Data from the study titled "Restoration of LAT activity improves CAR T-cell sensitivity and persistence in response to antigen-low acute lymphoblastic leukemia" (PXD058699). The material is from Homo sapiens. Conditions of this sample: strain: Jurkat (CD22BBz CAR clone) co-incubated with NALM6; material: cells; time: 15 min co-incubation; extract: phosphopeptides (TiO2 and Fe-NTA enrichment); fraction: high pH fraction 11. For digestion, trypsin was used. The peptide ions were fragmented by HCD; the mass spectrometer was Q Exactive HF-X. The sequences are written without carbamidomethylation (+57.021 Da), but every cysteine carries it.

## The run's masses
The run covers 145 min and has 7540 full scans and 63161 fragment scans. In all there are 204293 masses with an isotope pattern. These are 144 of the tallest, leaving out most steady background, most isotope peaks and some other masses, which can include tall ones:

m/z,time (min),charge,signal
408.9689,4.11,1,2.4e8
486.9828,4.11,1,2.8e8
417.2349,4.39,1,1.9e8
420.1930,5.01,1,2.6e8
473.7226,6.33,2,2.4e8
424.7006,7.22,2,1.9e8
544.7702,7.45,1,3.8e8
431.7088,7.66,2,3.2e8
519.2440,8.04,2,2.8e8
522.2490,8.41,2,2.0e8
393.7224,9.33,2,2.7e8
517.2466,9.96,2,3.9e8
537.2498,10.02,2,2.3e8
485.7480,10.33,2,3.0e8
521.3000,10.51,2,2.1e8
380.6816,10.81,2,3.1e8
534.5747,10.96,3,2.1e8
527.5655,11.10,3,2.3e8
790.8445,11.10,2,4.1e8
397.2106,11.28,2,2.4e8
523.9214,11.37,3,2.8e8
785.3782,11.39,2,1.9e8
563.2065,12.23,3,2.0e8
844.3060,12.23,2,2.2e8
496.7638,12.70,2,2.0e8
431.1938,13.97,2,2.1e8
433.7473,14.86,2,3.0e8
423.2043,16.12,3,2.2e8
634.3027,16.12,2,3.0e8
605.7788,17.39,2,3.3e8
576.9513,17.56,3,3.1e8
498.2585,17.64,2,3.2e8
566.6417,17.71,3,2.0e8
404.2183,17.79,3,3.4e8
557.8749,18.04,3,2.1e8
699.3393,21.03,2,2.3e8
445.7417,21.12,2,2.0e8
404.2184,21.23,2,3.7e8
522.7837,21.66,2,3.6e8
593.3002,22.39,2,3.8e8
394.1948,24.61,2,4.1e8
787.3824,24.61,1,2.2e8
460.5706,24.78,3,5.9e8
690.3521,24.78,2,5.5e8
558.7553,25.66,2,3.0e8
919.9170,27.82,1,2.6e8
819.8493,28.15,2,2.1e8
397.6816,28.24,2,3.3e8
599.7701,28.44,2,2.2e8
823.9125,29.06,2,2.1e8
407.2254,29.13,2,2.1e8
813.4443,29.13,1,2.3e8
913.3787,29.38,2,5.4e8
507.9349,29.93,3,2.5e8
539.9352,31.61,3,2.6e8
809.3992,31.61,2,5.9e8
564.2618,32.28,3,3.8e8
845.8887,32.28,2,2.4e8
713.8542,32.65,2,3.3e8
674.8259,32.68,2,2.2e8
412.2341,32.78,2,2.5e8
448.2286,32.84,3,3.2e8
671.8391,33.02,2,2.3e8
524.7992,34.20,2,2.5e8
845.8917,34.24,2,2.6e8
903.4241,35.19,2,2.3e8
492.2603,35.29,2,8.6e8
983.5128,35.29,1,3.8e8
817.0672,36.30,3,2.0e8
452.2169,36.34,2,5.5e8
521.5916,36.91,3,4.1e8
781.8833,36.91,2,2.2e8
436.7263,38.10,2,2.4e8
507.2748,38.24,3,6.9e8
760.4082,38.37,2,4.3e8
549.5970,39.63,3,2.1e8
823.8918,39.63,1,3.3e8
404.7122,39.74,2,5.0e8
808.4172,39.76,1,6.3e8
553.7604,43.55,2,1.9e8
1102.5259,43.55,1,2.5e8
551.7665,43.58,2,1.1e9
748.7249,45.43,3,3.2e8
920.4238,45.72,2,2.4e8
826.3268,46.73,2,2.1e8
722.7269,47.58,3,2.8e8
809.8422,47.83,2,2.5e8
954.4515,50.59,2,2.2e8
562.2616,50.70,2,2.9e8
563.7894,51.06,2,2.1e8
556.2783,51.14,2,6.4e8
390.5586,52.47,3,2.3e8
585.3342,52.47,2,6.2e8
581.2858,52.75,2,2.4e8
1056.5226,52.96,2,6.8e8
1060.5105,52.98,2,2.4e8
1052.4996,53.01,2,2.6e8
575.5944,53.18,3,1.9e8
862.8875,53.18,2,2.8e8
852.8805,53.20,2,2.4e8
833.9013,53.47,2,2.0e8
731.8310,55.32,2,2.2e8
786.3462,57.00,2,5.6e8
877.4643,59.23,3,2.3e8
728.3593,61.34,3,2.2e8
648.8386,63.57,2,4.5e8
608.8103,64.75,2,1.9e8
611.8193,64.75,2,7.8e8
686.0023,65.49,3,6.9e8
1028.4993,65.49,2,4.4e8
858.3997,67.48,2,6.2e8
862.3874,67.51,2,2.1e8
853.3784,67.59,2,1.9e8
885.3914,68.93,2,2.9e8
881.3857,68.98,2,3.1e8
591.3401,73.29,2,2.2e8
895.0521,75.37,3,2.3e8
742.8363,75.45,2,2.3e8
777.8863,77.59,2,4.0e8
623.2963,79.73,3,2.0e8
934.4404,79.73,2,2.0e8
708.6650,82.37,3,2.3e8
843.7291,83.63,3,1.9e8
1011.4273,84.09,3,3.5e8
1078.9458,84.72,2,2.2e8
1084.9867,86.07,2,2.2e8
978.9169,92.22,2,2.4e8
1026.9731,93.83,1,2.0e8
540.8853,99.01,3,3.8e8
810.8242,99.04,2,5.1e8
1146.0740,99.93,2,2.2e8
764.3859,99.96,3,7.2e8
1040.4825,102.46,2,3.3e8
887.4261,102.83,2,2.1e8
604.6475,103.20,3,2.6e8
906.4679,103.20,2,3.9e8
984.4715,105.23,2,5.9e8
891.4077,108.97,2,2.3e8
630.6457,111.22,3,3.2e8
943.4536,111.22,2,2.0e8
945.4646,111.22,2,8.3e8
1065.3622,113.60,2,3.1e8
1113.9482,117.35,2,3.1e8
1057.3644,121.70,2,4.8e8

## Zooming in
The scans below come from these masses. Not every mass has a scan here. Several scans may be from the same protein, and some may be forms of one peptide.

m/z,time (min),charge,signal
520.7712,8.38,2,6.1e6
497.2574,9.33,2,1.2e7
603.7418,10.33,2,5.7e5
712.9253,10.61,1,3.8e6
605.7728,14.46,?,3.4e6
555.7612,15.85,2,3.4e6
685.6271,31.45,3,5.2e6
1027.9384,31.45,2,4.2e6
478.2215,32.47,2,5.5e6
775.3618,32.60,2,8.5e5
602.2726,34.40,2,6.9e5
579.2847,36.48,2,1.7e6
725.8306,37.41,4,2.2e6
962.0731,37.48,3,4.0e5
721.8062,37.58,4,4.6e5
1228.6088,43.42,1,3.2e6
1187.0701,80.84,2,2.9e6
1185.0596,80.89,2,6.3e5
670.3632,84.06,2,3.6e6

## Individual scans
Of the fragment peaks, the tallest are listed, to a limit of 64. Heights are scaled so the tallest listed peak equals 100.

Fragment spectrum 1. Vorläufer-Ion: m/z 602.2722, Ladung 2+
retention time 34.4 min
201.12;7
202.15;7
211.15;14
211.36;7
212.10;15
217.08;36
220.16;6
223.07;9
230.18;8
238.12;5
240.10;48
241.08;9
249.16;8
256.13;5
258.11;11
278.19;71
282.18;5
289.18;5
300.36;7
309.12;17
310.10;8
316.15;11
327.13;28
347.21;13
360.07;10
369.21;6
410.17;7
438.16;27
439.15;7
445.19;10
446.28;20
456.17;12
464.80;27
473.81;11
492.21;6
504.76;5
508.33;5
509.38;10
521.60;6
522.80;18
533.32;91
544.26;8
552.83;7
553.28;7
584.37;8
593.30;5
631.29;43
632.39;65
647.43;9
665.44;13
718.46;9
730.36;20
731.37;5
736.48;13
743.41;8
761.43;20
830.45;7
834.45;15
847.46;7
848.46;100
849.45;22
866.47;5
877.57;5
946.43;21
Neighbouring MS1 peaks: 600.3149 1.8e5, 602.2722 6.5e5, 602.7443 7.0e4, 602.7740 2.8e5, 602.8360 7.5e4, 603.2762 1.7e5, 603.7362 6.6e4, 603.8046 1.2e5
Peak annotations:
ion	m/z
y2+	278.19
y3+	445.19
y4+	544.26
y5+	631.29
y5++	316.15
y6+	730.36
y8+	946.43
b2+	258.11
y3-H3PO4+	347.21
y4-H3PO4+	446.28
y5-H3PO4+	533.32
y6-H3PO4+	632.39
y7-H3PO4+	761.43
y8-H3PO4+	848.46
b2-H2O+	240.10
b2-NH3+	241.08
b3-H2O+	327.13
b4-H2O+	456.17
p-H3PO4++	553.28
int. SE	217.08
Rank 1: EQSEVSVS(ph)PR(+6) (confidence 99%)
Protein: Arginine/serine-rich coiled-coil protein 2 (RSRC2, Q7L4I2)

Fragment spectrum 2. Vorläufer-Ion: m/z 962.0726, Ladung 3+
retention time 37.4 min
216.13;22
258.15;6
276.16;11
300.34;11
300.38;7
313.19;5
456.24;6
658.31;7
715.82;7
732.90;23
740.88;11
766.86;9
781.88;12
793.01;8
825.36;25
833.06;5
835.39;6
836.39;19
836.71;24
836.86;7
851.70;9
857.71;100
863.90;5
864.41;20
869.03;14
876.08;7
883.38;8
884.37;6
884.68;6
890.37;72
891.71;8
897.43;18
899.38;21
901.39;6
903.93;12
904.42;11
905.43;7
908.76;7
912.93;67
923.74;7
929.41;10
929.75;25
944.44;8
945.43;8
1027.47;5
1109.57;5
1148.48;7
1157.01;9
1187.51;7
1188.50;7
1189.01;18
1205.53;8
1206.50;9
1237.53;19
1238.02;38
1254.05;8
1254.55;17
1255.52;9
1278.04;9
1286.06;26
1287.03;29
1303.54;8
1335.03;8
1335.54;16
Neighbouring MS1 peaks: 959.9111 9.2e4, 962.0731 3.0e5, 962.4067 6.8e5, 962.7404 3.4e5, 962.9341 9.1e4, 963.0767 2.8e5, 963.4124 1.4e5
Peak annotations:
ion	m/z
y2+	276.16
y7+	899.38
y8+	1027.47
y9+	1187.51
y10++	658.31
y11++	715.82
y21++	1335.03
y21+++	890.37
b2+	216.13
b3+	313.19
y2-H2O+	258.15
y19-H3PO4++	1189.01
y20-H3PO4++	1237.53
y21-H3PO4++	1286.06
b16-H3PO4++	944.44
p-H3PO4+++	929.41
p-H3PO4+++ isotope	929.75
y21++ isotope	1335.54
Rank 1: SKPPPTYES(ph)EEEDKCKPM(ox)SYEEK (confidence 60%) / SKPPPT(ph)YESEEEDKCKPM(ox)SYEEK (confidence 25%)
Too few site-determining ions to place the modification firmly.
Protein: Bromodomain-containing protein 4 (BRD4, O60885)

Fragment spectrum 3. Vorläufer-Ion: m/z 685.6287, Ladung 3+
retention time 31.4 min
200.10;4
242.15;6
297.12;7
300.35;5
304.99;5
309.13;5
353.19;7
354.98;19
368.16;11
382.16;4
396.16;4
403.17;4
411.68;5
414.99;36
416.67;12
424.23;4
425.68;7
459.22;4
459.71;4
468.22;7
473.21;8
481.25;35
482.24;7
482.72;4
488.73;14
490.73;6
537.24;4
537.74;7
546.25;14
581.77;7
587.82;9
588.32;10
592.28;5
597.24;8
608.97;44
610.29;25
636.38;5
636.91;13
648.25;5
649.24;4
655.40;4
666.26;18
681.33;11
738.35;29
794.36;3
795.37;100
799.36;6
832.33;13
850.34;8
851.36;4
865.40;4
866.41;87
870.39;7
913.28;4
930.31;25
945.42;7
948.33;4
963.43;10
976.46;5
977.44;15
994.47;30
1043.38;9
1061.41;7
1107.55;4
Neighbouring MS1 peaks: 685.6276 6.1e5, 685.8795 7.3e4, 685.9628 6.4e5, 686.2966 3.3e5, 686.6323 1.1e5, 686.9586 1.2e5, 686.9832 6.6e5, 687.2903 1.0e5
Peak annotations:
ion	m/z
y3+	353.19
y4+	424.23
y5+	481.25
y6+	610.29
y7+	681.33
y8+	738.35
y9+	795.37
y10+	866.41
y11+	994.47
y12+	1107.55
b3+	309.13
b4+	396.16
b6+	597.24
b9+	948.33
b10+	1061.41
y6-H2O+	592.28
y11-H2O+	976.46
y11-NH3+	977.44
y11-H2O++	488.73
b7-H3PO4+	666.26
b8-H3PO4++	382.16
b9-H3PO4+	850.34
b9-H2O+	930.31
b9-H3PO4++	425.68
b10-H3PO4+	963.43
b11-H3PO4++	546.25
b12-H3PO4++	581.77
int. QA	200.10
int. LQ	242.15
Rank 1: GHNSSNS(ph)PSLQAGGAEGAGDR(+6) (confidence 98%)
Protein: Isoform 6 of Ankyrin repeat and KH domain-containing protein 1 (ANKHD1, Q8IWZ3-6)

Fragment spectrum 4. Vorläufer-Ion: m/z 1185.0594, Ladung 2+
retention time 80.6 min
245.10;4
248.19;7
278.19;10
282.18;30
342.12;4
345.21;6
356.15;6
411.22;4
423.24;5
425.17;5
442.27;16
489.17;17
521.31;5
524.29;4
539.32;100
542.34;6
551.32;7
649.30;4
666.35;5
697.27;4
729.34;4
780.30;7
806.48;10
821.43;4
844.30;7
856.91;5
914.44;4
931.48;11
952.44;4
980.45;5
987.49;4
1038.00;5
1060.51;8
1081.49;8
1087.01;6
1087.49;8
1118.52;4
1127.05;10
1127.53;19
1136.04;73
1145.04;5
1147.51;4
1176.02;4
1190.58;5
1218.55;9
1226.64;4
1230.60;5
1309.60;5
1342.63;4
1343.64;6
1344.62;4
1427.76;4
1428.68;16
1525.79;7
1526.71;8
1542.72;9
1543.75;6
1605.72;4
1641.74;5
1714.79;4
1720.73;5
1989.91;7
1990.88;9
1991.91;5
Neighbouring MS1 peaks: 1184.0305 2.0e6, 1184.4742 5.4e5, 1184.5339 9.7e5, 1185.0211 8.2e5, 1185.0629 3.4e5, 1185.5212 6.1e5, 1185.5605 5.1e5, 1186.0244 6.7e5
Peak annotations:
ion	m/z
y3+	345.21
y4+	442.27
y5+	539.32
y8+	806.48
y10+	1060.51
b2+	245.10
b4+	489.17
b12+	1309.60
y5-H2O+	521.31
b4-CH4SO+	425.17
b7-CH4SO+	780.30
int. EPE	356.15
int. PDEPEE	697.27
Rank 1: M(ox)PDEPEEPVVAVSS(ph)PAVPPPTK (confidence 75%) / M(ox)PDEPEEPVVAVS(ph)SPAVPPPTK (confidence 15%)
Too few site-determining ions to place the modification firmly.
Protein: Bromodomain-containing protein 4 (BRD4, O60885)

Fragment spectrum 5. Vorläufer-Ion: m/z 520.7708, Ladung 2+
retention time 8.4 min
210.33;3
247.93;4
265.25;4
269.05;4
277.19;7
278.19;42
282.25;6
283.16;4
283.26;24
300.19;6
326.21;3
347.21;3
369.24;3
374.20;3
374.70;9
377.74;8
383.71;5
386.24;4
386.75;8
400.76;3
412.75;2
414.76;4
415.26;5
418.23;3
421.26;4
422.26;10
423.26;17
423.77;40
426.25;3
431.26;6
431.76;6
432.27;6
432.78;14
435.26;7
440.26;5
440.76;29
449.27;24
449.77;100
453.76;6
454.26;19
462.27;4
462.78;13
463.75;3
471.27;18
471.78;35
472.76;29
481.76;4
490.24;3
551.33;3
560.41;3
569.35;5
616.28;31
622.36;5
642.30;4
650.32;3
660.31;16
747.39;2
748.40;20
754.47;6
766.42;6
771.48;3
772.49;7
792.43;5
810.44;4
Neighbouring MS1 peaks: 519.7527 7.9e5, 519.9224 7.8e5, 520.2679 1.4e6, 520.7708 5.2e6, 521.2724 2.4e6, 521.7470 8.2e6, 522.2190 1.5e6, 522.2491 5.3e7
Peak annotations:
ion	m/z
y2+	283.26
y4+	560.41
y6+	772.49
y6++	386.75
b2+	269.05
y2-H2O+	265.25
y6-H2O++	377.74
y7-H3PO4++	421.26
b6-H3PO4+	660.31
b7-H3PO4+	792.43
p-H3PO4++	471.78
Rank 1: TS(ph)PDR(+6)DK(+4)K(+4) (confidence 50%)
Protein: Arginine/serine-rich coiled-coil protein 2 (RSRC2, Q7L4I2), if the peptide is right

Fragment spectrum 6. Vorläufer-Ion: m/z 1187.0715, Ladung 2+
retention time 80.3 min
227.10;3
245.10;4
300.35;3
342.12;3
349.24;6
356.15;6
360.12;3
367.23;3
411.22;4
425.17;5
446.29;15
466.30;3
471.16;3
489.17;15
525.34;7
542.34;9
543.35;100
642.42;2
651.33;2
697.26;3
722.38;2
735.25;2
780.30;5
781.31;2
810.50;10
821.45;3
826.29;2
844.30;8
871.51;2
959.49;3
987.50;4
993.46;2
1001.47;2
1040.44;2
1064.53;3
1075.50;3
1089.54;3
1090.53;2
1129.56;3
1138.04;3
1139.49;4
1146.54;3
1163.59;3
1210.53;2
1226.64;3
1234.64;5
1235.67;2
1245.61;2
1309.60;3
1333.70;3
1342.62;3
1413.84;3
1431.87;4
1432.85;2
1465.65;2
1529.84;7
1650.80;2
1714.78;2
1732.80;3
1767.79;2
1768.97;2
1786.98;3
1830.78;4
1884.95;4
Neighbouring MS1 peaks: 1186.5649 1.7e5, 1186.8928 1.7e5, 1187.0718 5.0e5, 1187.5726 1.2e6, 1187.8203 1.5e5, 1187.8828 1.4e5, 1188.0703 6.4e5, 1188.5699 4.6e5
Peak annotations:
ion	m/z
y3+	349.24
y4+	446.29
y5+	543.35
y6+	642.42
y8+	810.50
y10+	1064.53
y11+	1163.59
y12+	1234.64
y13+	1333.70
y15+	1529.84
y18+	1884.95
b2+	245.10
b3+	360.12
b4+	489.17
b7+	844.30
b9+	1040.44
b10+	1139.49
b11+	1210.53
b12+	1309.60
b17+	1830.78
y5-H2O+	525.34
y9-H2O+	959.49
y15-H3PO4+	1431.87
y18-H3PO4+	1786.98
b3-H2O+	342.12
b4-CH4SO+	425.17
b4-H2O+	471.16
b7-H2O+	826.29
b10-CH4SO+	1075.50
b12-CH4SO+	1245.61
b14-H3PO4+	1465.65
b17-H3PO4+	1732.80
int. EP	227.10
int. EPE	356.15
int. PVVA	367.23
int. PVVAV	466.30
int. PEEPVV	651.33
int. PDEPEE	697.26
Rank 1: M(ox)PDEPEEPVVAVSS(ph)PAVPPPTK(+4) (confidence 90%) / M(ox)PDEPEEPVVAVS(ph)SPAVPPPTK(+4) (confidence 5%)
Too few site-determining ions to place the modification firmly.
Protein: Bromodomain-containing protein 4 (BRD4, O60885)

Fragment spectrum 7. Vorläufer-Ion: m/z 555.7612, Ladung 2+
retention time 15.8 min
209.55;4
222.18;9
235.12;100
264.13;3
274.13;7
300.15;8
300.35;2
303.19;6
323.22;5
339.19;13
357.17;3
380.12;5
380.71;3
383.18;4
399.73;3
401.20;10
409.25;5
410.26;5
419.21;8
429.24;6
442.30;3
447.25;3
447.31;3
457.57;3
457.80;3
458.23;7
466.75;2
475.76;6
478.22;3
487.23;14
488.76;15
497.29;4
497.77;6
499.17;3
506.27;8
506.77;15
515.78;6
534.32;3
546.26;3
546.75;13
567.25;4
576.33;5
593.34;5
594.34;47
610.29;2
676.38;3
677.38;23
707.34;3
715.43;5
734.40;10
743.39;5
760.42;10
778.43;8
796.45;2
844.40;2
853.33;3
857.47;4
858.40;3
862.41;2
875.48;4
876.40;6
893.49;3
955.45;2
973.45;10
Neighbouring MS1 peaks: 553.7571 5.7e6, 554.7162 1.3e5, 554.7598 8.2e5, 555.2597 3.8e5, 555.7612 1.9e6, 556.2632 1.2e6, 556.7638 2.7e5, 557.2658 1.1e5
Peak annotations:
ion	m/z
y2+	222.18
y3+	323.22
y4+	410.26
y5+	497.29
y6+	594.34
y8+	876.40
y9+	973.45
y9++	487.23
b2+	235.12
y6-H2O+	576.33
y7-H3PO4+	677.38
y7-H3PO4++	339.19
y8-H3PO4+	778.43
y8-H2O+	858.40
y9-H3PO4+	875.48
y9-H2O+	955.45
y9-H2O++	478.22
b4-H3PO4+	419.21
b4-H2O+	499.17
b9-H3PO4+	862.41
p-H3PO4++	506.77
p-H2O++	546.75
int. PTT(ph)	380.12
Rank 1: HPTT(ph)PSSTAK(+4) (confidence 98%)
Protein: Bromodomain-containing protein 4 (BRD4, O60885)

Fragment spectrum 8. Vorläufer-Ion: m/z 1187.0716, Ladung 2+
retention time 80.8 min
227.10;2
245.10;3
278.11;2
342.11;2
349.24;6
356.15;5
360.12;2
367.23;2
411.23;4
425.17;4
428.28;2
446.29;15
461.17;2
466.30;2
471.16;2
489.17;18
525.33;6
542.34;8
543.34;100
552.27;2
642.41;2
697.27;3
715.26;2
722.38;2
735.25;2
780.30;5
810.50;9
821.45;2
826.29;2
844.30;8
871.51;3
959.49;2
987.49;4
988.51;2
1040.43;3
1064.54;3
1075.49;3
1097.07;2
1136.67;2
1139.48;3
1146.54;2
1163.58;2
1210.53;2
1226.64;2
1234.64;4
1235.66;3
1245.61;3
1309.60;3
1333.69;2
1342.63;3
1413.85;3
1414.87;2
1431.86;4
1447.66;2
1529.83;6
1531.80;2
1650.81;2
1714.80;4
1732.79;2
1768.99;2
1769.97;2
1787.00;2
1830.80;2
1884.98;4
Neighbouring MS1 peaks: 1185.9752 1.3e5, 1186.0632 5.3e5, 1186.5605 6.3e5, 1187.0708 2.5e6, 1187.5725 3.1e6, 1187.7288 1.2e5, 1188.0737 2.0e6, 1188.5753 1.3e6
The same precursor as scan 6 and at about the same time. Recurring here: that scan's y4+, y5+, y6+, y8+, y10+, y12+, y15+ and y18+.
Peak annotations:
ion	m/z
y3+	349.24
y4+	446.29
y5+	543.34
y6+	642.41
y8+	810.50
y10+	1064.54
y12+	1234.64
y15+	1529.83
y18+	1884.98
b2+	245.10
b3+	360.12
b4+	489.17
b6+	715.26
b7+	844.30
b9+	1040.43
b10+	1139.48
b11+	1210.53
b12+	1309.60
b17+	1830.80
y4-H2O+	428.28
y5-H2O+	525.33
y9-H2O+	959.49
y12-H3PO4+	1136.67
y15-H3PO4+	1431.86
y18-H3PO4+	1787.00
b3-H2O+	342.11
b4-CH4SO+	425.17
b4-H2O+	471.16
b7-CH4SO+	780.30
b7-H2O+	826.29
b10-CH4SO+	1075.49
b17-H3PO4+	1732.79
a4+	461.17
int. EP	227.10
int. EPE	356.15
int. PVVA	367.23
int. PVVAV	466.30
int. PEEPV	552.27
int. PDEPEE	697.27
Rank 1: M(ox)PDEPEEPVVAVSS(ph)PAVPPPTK(+4) (confidence 90%) / M(ox)PDEPEEPVVAVS(ph)SPAVPPPTK(+4) (confidence 10%)
Too few site-determining ions to place the modification firmly.
Protein: Bromodomain-containing protein 4 (BRD4, O60885)

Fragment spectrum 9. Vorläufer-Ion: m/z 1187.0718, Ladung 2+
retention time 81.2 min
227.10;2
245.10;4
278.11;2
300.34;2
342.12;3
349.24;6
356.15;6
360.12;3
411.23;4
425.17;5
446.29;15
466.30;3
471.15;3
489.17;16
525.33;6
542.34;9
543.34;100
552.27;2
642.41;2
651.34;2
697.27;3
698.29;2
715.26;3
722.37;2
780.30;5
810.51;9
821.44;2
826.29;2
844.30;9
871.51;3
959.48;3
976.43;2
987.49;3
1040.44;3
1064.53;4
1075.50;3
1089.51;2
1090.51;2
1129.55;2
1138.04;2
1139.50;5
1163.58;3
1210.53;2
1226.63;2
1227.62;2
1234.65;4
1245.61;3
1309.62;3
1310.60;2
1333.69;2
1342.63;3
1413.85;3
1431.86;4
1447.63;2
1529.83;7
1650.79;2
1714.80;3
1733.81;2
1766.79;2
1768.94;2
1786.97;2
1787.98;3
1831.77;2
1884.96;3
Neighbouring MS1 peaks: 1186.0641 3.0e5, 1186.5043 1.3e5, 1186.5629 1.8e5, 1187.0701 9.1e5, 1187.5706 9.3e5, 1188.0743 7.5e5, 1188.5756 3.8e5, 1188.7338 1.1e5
The same precursor as scan 8 and at about the same time. Shared peaks include that scan's y4+, y5+, y6+, y8+, y10+, y12+, y15+ and y18+.
Peak annotations:
ion	m/z
y3+	349.24
y4+	446.29
y5+	543.34
y6+	642.41
y8+	810.51
y10+	1064.53
y11+	1163.58
y12+	1234.65
y13+	1333.69
y15+	1529.83
y18+	1884.96
b2+	245.10
b3+	360.12
b4+	489.17
b6+	715.26
b7+	844.30
b9+	1040.44
b10+	1139.50
b11+	1210.53
b12+	1309.62
y5-H2O+	525.33
y9-H2O+	959.48
y15-H3PO4+	1431.86
y18-H3PO4+	1786.97
b4-CH4SO+	425.17
b4-H2O+	471.15
b7-CH4SO+	780.30
b7-H2O+	826.29
b9-CH4SO+	976.43
b10-CH4SO+	1075.50
b17-CH4SO+	1766.79
int. EP	227.10
int. EPE	356.15
int. PVVAV	466.30
int. PEEPV	552.27
int. PEEPVV	651.34
int. PDEPEE	697.27
y18-H3PO4+ isotope	1787.98
Rank 1: M(ox)PDEPEEPVVAVSS(ph)PAVPPPTK(+4) (confidence 85%) / M(ox)PDEPEEPVVAVS(ph)SPAVPPPTK(+4) (confidence 15%)
Too few site-determining ions to place the modification firmly.
Protein: Bromodomain-containing protein 4 (BRD4, O60885)

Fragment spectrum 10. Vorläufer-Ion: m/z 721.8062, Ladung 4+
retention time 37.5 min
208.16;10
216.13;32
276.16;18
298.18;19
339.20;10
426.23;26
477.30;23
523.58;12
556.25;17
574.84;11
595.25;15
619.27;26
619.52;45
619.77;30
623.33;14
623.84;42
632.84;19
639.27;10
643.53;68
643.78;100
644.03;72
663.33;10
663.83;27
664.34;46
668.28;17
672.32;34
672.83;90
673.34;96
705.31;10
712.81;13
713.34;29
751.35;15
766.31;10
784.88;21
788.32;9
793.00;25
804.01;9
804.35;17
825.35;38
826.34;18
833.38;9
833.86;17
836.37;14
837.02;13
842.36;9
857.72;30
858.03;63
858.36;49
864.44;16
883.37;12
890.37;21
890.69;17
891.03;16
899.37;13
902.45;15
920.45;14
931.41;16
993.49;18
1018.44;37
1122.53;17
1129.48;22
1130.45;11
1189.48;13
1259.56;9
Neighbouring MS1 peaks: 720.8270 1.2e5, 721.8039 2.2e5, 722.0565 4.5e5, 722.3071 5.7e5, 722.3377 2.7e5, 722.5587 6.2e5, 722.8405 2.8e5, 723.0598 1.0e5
Peak annotations:
ion	m/z
y2+	276.16
y7+	899.37
y18++	1189.48
y21+++	890.37
b2+	216.13
Rank 1: SKPPPTY(ph)ESEEEDKCKPM(ox)SYEEK (confidence 50%)
Protein: Bromodomain-containing protein 4 (BRD4, O60885), if the peptide is right

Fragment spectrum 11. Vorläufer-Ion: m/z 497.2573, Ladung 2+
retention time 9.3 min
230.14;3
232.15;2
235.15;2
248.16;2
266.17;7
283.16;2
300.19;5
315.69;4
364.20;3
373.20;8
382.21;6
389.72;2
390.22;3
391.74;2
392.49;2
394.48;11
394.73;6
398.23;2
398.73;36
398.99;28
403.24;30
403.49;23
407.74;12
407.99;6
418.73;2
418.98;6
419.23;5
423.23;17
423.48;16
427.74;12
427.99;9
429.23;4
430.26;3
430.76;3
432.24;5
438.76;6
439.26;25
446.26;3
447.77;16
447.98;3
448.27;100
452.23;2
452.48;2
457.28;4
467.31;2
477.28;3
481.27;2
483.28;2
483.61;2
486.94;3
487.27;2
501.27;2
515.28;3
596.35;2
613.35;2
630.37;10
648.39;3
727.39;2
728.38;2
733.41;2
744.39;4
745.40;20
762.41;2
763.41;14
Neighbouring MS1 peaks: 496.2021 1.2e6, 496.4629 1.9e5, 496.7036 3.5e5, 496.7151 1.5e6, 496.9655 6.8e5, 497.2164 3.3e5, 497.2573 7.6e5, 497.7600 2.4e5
Peak annotations:
ion	m/z
y2+	266.17
b2+	300.19
b3+	429.23
y2-H2O+	248.16
y4-H3PO4+	467.31
y5-H3PO4+	596.35
y6-H3PO4+	733.41
b2-NH3+	283.16
b5-H3PO4+	630.37
b5-H3PO4++	315.69
b6-H3PO4+	745.40
b6-H3PO4++	373.20
p-H3PO4++	448.27
Rank 1: R(+6)HES(ph)K(+4)DK(+4) (confidence 99%)
Protein: Arginine/serine-rich coiled-coil protein 2 (RSRC2, Q7L4I2)

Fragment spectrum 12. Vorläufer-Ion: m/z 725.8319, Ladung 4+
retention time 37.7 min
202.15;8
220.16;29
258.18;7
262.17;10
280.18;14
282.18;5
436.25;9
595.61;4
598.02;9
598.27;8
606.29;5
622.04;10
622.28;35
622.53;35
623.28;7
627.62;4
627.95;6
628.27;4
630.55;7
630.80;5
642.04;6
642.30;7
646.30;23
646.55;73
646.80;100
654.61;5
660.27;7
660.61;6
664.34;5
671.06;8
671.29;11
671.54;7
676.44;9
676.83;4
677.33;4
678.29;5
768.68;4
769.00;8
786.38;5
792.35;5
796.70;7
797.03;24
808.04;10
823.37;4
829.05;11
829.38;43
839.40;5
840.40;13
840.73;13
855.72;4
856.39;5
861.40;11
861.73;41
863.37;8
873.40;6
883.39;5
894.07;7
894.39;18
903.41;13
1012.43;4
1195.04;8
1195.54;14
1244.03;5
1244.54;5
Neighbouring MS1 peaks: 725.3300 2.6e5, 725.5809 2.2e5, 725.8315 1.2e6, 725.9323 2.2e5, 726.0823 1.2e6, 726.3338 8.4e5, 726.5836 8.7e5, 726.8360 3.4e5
Peak annotations:
ion	m/z
y2+	280.18
y7+	903.41
y9+	1195.54
y10++	664.34
y12++	786.38
y19++	1244.03
y21+++	894.39
b2+	220.16
y2-H2O+	262.17
y5-NH3+	642.30
b2-H2O+	202.15
Rank 1: SK(+4)PPPTY(ph)ESEEEDK(+4)CK(+4)PM(ox)SYEEK(+4) (confidence 45%) / SK(+4)PPPTYES(ph)EEEDK(+4)CK(+4)PM(ox)SYEEK(+4) (confidence 30%) / SK(+4)PPPT(ph)YESEEEDK(+4)CK(+4)PM(ox)SYEEK(+4) (confidence 15%)
Too few site-determining ions to place the modification firmly.
Protein: Bromodomain-containing protein 4 (BRD4, O60885)

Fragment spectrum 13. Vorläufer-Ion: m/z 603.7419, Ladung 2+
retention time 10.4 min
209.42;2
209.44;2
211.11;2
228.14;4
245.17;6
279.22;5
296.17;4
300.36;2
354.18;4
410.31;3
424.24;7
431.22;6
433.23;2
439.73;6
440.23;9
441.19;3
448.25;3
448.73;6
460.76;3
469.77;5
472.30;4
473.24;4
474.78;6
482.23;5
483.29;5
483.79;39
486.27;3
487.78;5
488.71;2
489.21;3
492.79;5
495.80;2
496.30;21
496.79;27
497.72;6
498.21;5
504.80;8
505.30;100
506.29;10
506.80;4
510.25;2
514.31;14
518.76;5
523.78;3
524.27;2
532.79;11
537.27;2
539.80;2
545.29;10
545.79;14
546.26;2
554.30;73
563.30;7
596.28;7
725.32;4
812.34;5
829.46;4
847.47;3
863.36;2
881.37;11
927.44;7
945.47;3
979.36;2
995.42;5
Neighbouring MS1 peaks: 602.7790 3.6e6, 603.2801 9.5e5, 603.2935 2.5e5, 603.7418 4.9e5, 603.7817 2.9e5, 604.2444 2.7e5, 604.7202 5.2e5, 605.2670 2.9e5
Peak annotations:
ion	m/z
y2+	296.17
y4+	482.23
y5+	596.28
y6+	725.32
y8+	979.36
b2+	228.14
y8-H3PO4+	881.37
y8-H3PO4++	441.19
y9-H3PO4+	995.42
y9-H3PO4++	498.21
b2-NH3+	211.11
Rank 1: LNS(ph)SENGEDR(+6) (confidence 80%) / LNSS(ph)ENGEDR(+6) (confidence 10%)
Too few site-determining ions to place the modification firmly.
Protein: Arginine/serine-rich coiled-coil protein 2 (RSRC2, Q7L4I2)

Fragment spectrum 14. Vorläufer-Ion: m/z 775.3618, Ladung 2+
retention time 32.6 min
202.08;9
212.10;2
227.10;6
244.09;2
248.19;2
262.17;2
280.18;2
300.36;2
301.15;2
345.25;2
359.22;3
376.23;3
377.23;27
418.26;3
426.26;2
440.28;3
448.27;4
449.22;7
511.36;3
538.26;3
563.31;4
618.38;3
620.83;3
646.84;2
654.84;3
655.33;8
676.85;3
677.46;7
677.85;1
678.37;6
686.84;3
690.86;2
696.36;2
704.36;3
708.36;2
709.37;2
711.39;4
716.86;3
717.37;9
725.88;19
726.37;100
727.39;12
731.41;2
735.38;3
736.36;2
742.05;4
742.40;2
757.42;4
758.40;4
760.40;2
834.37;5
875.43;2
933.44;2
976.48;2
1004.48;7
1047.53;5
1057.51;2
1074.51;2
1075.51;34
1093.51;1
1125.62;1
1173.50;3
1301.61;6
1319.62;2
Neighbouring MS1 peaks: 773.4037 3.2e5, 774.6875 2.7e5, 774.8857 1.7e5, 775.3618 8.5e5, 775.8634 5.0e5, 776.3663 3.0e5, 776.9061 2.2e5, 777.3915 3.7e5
Peak annotations:
ion	m/z
y2+	280.18
y3+	377.23
y4+	448.27
y6+	618.38
y10+	1125.62
y10++	563.31
y11++	620.83
b11+	1173.50
y2-H2O+	262.17
y3-H2O+	359.22
y12-H3PO4++	655.33
y13-H3PO4++	690.86
b3-H3PO4+	212.10
b8-H3PO4+	834.37
b10-H3PO4+	1004.48
b11-H3PO4+	1075.51
b11-H3PO4++	538.26
b13-H3PO4+	1301.61
p-H3PO4++	726.37
int. PE	227.10
Rank 1: AAS(ph)DTER(+6)DGLAPEK(+4) (confidence 99%)
Protein: Arginine/serine-rich coiled-coil protein 2 (RSRC2, Q7L4I2)

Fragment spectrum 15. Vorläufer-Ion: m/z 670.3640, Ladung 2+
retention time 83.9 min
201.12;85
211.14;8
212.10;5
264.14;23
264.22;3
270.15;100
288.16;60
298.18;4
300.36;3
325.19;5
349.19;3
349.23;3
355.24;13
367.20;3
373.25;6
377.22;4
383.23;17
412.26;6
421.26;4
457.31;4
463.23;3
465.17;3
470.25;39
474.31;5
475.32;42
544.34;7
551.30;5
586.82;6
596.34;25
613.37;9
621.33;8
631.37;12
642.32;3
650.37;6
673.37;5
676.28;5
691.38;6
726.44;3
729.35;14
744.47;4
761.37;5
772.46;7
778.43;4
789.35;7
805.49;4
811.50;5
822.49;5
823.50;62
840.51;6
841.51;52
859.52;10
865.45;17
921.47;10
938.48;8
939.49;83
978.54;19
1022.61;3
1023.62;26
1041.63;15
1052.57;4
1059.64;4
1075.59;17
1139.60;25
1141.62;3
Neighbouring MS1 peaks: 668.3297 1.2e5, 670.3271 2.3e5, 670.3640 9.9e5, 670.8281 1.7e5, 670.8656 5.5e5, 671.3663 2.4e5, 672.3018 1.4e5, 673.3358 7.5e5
Peak annotations:
ion	m/z
y2+	264.22
y4+	475.32
y5+	642.32
y6+	729.35
y8+	939.49
y8++	470.25
y9+	1052.57
y10+	1139.60
b2+	201.12
b3+	288.16
y4-H2O+	457.31
y5-H3PO4+	544.34
y6-H3PO4+	631.37
y8-H3PO4+	841.51
y8-H3PO4++	421.26
y10-H3PO4+	1041.63
b3-H2O+	270.15
b4-H2O+	383.23
int. LP	211.14
int. PN	212.10
int. SLP	298.18
int. PNI	325.19
int. PLSS(ph)	465.17
int. PLSS(ph)PN	676.28
Rank 1: TVSLPLSS(ph)PNIK(+4) (confidence 98%)
Protein: Isoform 6 of Ankyrin repeat and KH domain-containing protein 1 (ANKHD1, Q8IWZ3-6) (or a close relative)

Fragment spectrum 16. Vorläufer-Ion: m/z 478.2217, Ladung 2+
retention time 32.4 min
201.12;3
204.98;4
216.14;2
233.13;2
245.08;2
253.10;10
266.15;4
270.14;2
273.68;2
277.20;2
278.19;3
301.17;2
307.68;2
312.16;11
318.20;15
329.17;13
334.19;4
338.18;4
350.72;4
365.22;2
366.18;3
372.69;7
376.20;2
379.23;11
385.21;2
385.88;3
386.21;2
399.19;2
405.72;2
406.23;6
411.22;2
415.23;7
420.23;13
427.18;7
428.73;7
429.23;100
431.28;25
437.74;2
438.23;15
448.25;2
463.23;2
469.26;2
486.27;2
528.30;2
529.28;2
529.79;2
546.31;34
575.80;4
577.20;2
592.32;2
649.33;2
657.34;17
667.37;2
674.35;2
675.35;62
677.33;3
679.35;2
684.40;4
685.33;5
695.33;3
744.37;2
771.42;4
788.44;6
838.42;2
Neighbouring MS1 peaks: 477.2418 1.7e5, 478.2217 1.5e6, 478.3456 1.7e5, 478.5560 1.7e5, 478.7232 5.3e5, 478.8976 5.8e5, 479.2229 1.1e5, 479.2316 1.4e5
Peak annotations:
ion	m/z
y2+	318.20
y3+	431.28
y4+	546.31
y5+	675.35
y5++	338.18
y6+	788.44
y2-NH3+	301.17
y4-H2O+	528.30
y4-NH3+	529.28
y5-H2O+	657.34
y5-H2O++	329.17
y6-NH3++	386.21
b3-H3PO4+	312.16
b4-H3PO4+	427.18
b6-H3PO4+	677.33
a2+	253.10
p-H3PO4++	429.23
int. ED	245.08
int. DLH	366.18
Rank 1: S(ph)IEDLHR(+6) (confidence 50%) / S(ph)LEDIHR(+6) (confidence 50%)
Mass alone cannot separate the I and L versions.
Protein: Formin-like protein 2 (FMNL2, Q96PY5) (or a close relative)

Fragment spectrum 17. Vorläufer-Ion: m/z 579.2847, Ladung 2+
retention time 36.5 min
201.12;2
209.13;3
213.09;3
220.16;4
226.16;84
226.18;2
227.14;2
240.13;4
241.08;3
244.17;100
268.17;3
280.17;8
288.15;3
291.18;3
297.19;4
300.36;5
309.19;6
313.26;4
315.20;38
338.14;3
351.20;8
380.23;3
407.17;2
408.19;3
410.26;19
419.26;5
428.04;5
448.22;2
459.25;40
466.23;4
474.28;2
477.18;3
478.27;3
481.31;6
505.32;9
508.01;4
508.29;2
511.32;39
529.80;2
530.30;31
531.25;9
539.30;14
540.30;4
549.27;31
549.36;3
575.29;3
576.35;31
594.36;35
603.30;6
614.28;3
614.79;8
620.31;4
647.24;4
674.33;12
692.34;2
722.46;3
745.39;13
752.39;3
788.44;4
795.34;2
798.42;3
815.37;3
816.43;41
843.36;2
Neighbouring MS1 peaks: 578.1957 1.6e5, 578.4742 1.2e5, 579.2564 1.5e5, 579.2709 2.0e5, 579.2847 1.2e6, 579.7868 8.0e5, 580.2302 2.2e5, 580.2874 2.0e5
Peak annotations:
ion	m/z
y2+	244.17
y3+	315.20
y5+	511.32
y6+	692.34
y8++	459.25
b2+	241.08
b3+	338.14
b4+	466.23
b5+	647.24
y2-H2O+	226.16
y2-NH3+	227.14
y3-H2O+	297.19
y6-H3PO4+	594.36
y6-H2O+	674.33
y7-H3PO4+	722.46
y8-H3PO4++	410.26
b4-H2O+	448.22
b5-H3PO4+	549.27
b7-H3PO4+	745.39
b8-H3PO4+	816.43
a2+	213.09
p-H3PO4++	530.30
int. PVA	268.17
int. PKT(ph)	407.17
Rank 1: (pyro)-QEPKT(ph)PVAPK (confidence 99%)
Protein: Bromodomain-containing protein 4 (BRD4, O60885)

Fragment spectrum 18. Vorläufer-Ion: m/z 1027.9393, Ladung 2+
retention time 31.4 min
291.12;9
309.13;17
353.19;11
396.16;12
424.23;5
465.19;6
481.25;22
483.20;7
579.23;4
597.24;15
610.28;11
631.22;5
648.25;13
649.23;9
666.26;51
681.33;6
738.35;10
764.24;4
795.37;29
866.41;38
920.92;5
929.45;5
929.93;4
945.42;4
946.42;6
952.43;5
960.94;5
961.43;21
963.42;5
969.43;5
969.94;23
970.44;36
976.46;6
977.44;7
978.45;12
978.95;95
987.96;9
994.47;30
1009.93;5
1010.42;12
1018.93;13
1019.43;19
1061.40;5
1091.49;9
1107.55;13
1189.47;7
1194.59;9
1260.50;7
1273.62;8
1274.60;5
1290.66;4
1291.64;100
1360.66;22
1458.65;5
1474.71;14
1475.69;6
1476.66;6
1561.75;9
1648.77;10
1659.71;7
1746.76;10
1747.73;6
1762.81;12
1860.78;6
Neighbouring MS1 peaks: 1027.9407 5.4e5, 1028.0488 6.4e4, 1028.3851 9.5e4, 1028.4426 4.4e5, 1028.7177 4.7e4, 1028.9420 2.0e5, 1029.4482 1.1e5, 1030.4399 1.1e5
Same neutral mass as scan 3, at another charge and at about the same time. Shared peaks include scan 3's y5+, y6+, y7+, y8+, y9+, y10+, y11+ and y12+.
Peak annotations:
ion	m/z
y3+	353.19
y4+	424.23
y5+	481.25
y6+	610.28
y7+	681.33
y8+	738.35
y9+	795.37
y10+	866.41
y11+	994.47
y12+	1107.55
y13+	1194.59
y14+	1291.64
y17+	1659.71
y19+	1860.78
b3+	309.13
b4+	396.16
b5+	483.20
b6+	597.24
b7+	764.24
b10+	1061.40
b11+	1189.47
b12+	1260.50
y11-H2O+	976.46
y11-NH3+	977.44
y14-H2O+	1273.62
y14-NH3+	1274.60
y15-H3PO4+	1360.66
y16-H3PO4+	1474.71
y17-H3PO4+	1561.75
y18-H3PO4+	1648.77
y19-H3PO4+	1762.81
b3-H2O+	291.12
b5-H2O+	465.19
b6-H2O+	579.23
b7-H3PO4+	666.26
b10-H3PO4+	963.42
b11-H3PO4+	1091.49
b16-H3PO4+	1476.66
p-H3PO4++	978.95
p-H2O++	1018.93
p-NH3++	1019.43
Rank 1: GHNSSNS(ph)PSLQAGGAEGAGDR(+6) (confidence 99%)
Protein: Isoform 6 of Ankyrin repeat and KH domain-containing protein 1 (ANKHD1, Q8IWZ3-6)

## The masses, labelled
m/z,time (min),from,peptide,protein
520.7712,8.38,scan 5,TS(ph)PDR(+6)DK(+4)K(+4) (uncertain),"RSRC2, if the peptide is right"
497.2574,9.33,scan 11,R(+6)HES(ph)K(+4)DK(+4),RSRC2
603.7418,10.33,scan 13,LNS(ph)SENGEDR(+6) (site uncertain),RSRC2
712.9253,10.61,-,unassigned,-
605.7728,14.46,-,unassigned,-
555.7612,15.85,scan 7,HPTT(ph)PSSTAK(+4),BRD4
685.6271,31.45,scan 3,GHNSSNS(ph)PSLQAGGAEGAGDR(+6),ANKHD1
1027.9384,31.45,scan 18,GHNSSNS(ph)PSLQAGGAEGAGDR(+6),ANKHD1
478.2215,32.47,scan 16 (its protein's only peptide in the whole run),S(ph)IEDLHR(+6) (I or L uncertain),FMNL2 (or a close relative) (rests on one peptide)
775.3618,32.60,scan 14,AAS(ph)DTER(+6)DGLAPEK(+4),RSRC2
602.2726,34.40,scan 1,EQSEVSVS(ph)PR(+6),RSRC2
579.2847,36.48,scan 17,(pyro)-QEPKT(ph)PVAPK,BRD4
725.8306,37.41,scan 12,SK(+4)PPPTY(ph)ESEEEDK(+4)CK(+4)PM(ox)SYEEK(+4) (site uncertain),BRD4
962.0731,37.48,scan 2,SKPPPTYES(ph)EEEDKCKPM(ox)SYEEK (site uncertain),BRD4
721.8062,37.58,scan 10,SKPPPTY(ph)ESEEEDKCKPM(ox)SYEEK (uncertain),"BRD4, if the peptide is right"
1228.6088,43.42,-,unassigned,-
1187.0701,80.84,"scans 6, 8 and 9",M(ox)PDEPEEPVVAVSS(ph)PAVPPPTK(+4) (site uncertain),BRD4
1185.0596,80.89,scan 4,M(ox)PDEPEEPVVAVSS(ph)PAVPPPTK (site uncertain),BRD4
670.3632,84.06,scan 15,TVSLPLSS(ph)PNIK(+4),ANKHD1 (or a close relative)

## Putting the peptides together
- Scans 1, 11, 13 and 14: 4 peptides of Arginine/serine-rich coiled-coil protein 2 (RSRC2, Q7L4I2). These scans cover residues 2-15, 25-34, 72-78 and 102-111 of its 434 residues. Scan 5 may belong here too.
- Scans 2, 4, 6, 7, 8, 9, 12 and 17: 4 peptides of Bromodomain-containing protein 4 (BRD4, O60885). These scans cover residues 457-478, 593-615, 1182-1191 and 1209-1218 of its 1362 residues. Scan 10 may belong here too.
- Scans 3, 15 and 18: 2 peptides of Isoform 6 of Ankyrin repeat and KH domain-containing protein 1 (ANKHD1, Q8IWZ3-6). These scans cover residues 1663-1674 and 2592-2612 of its 2617 residues. 1 of the peptides could also come from a close relative.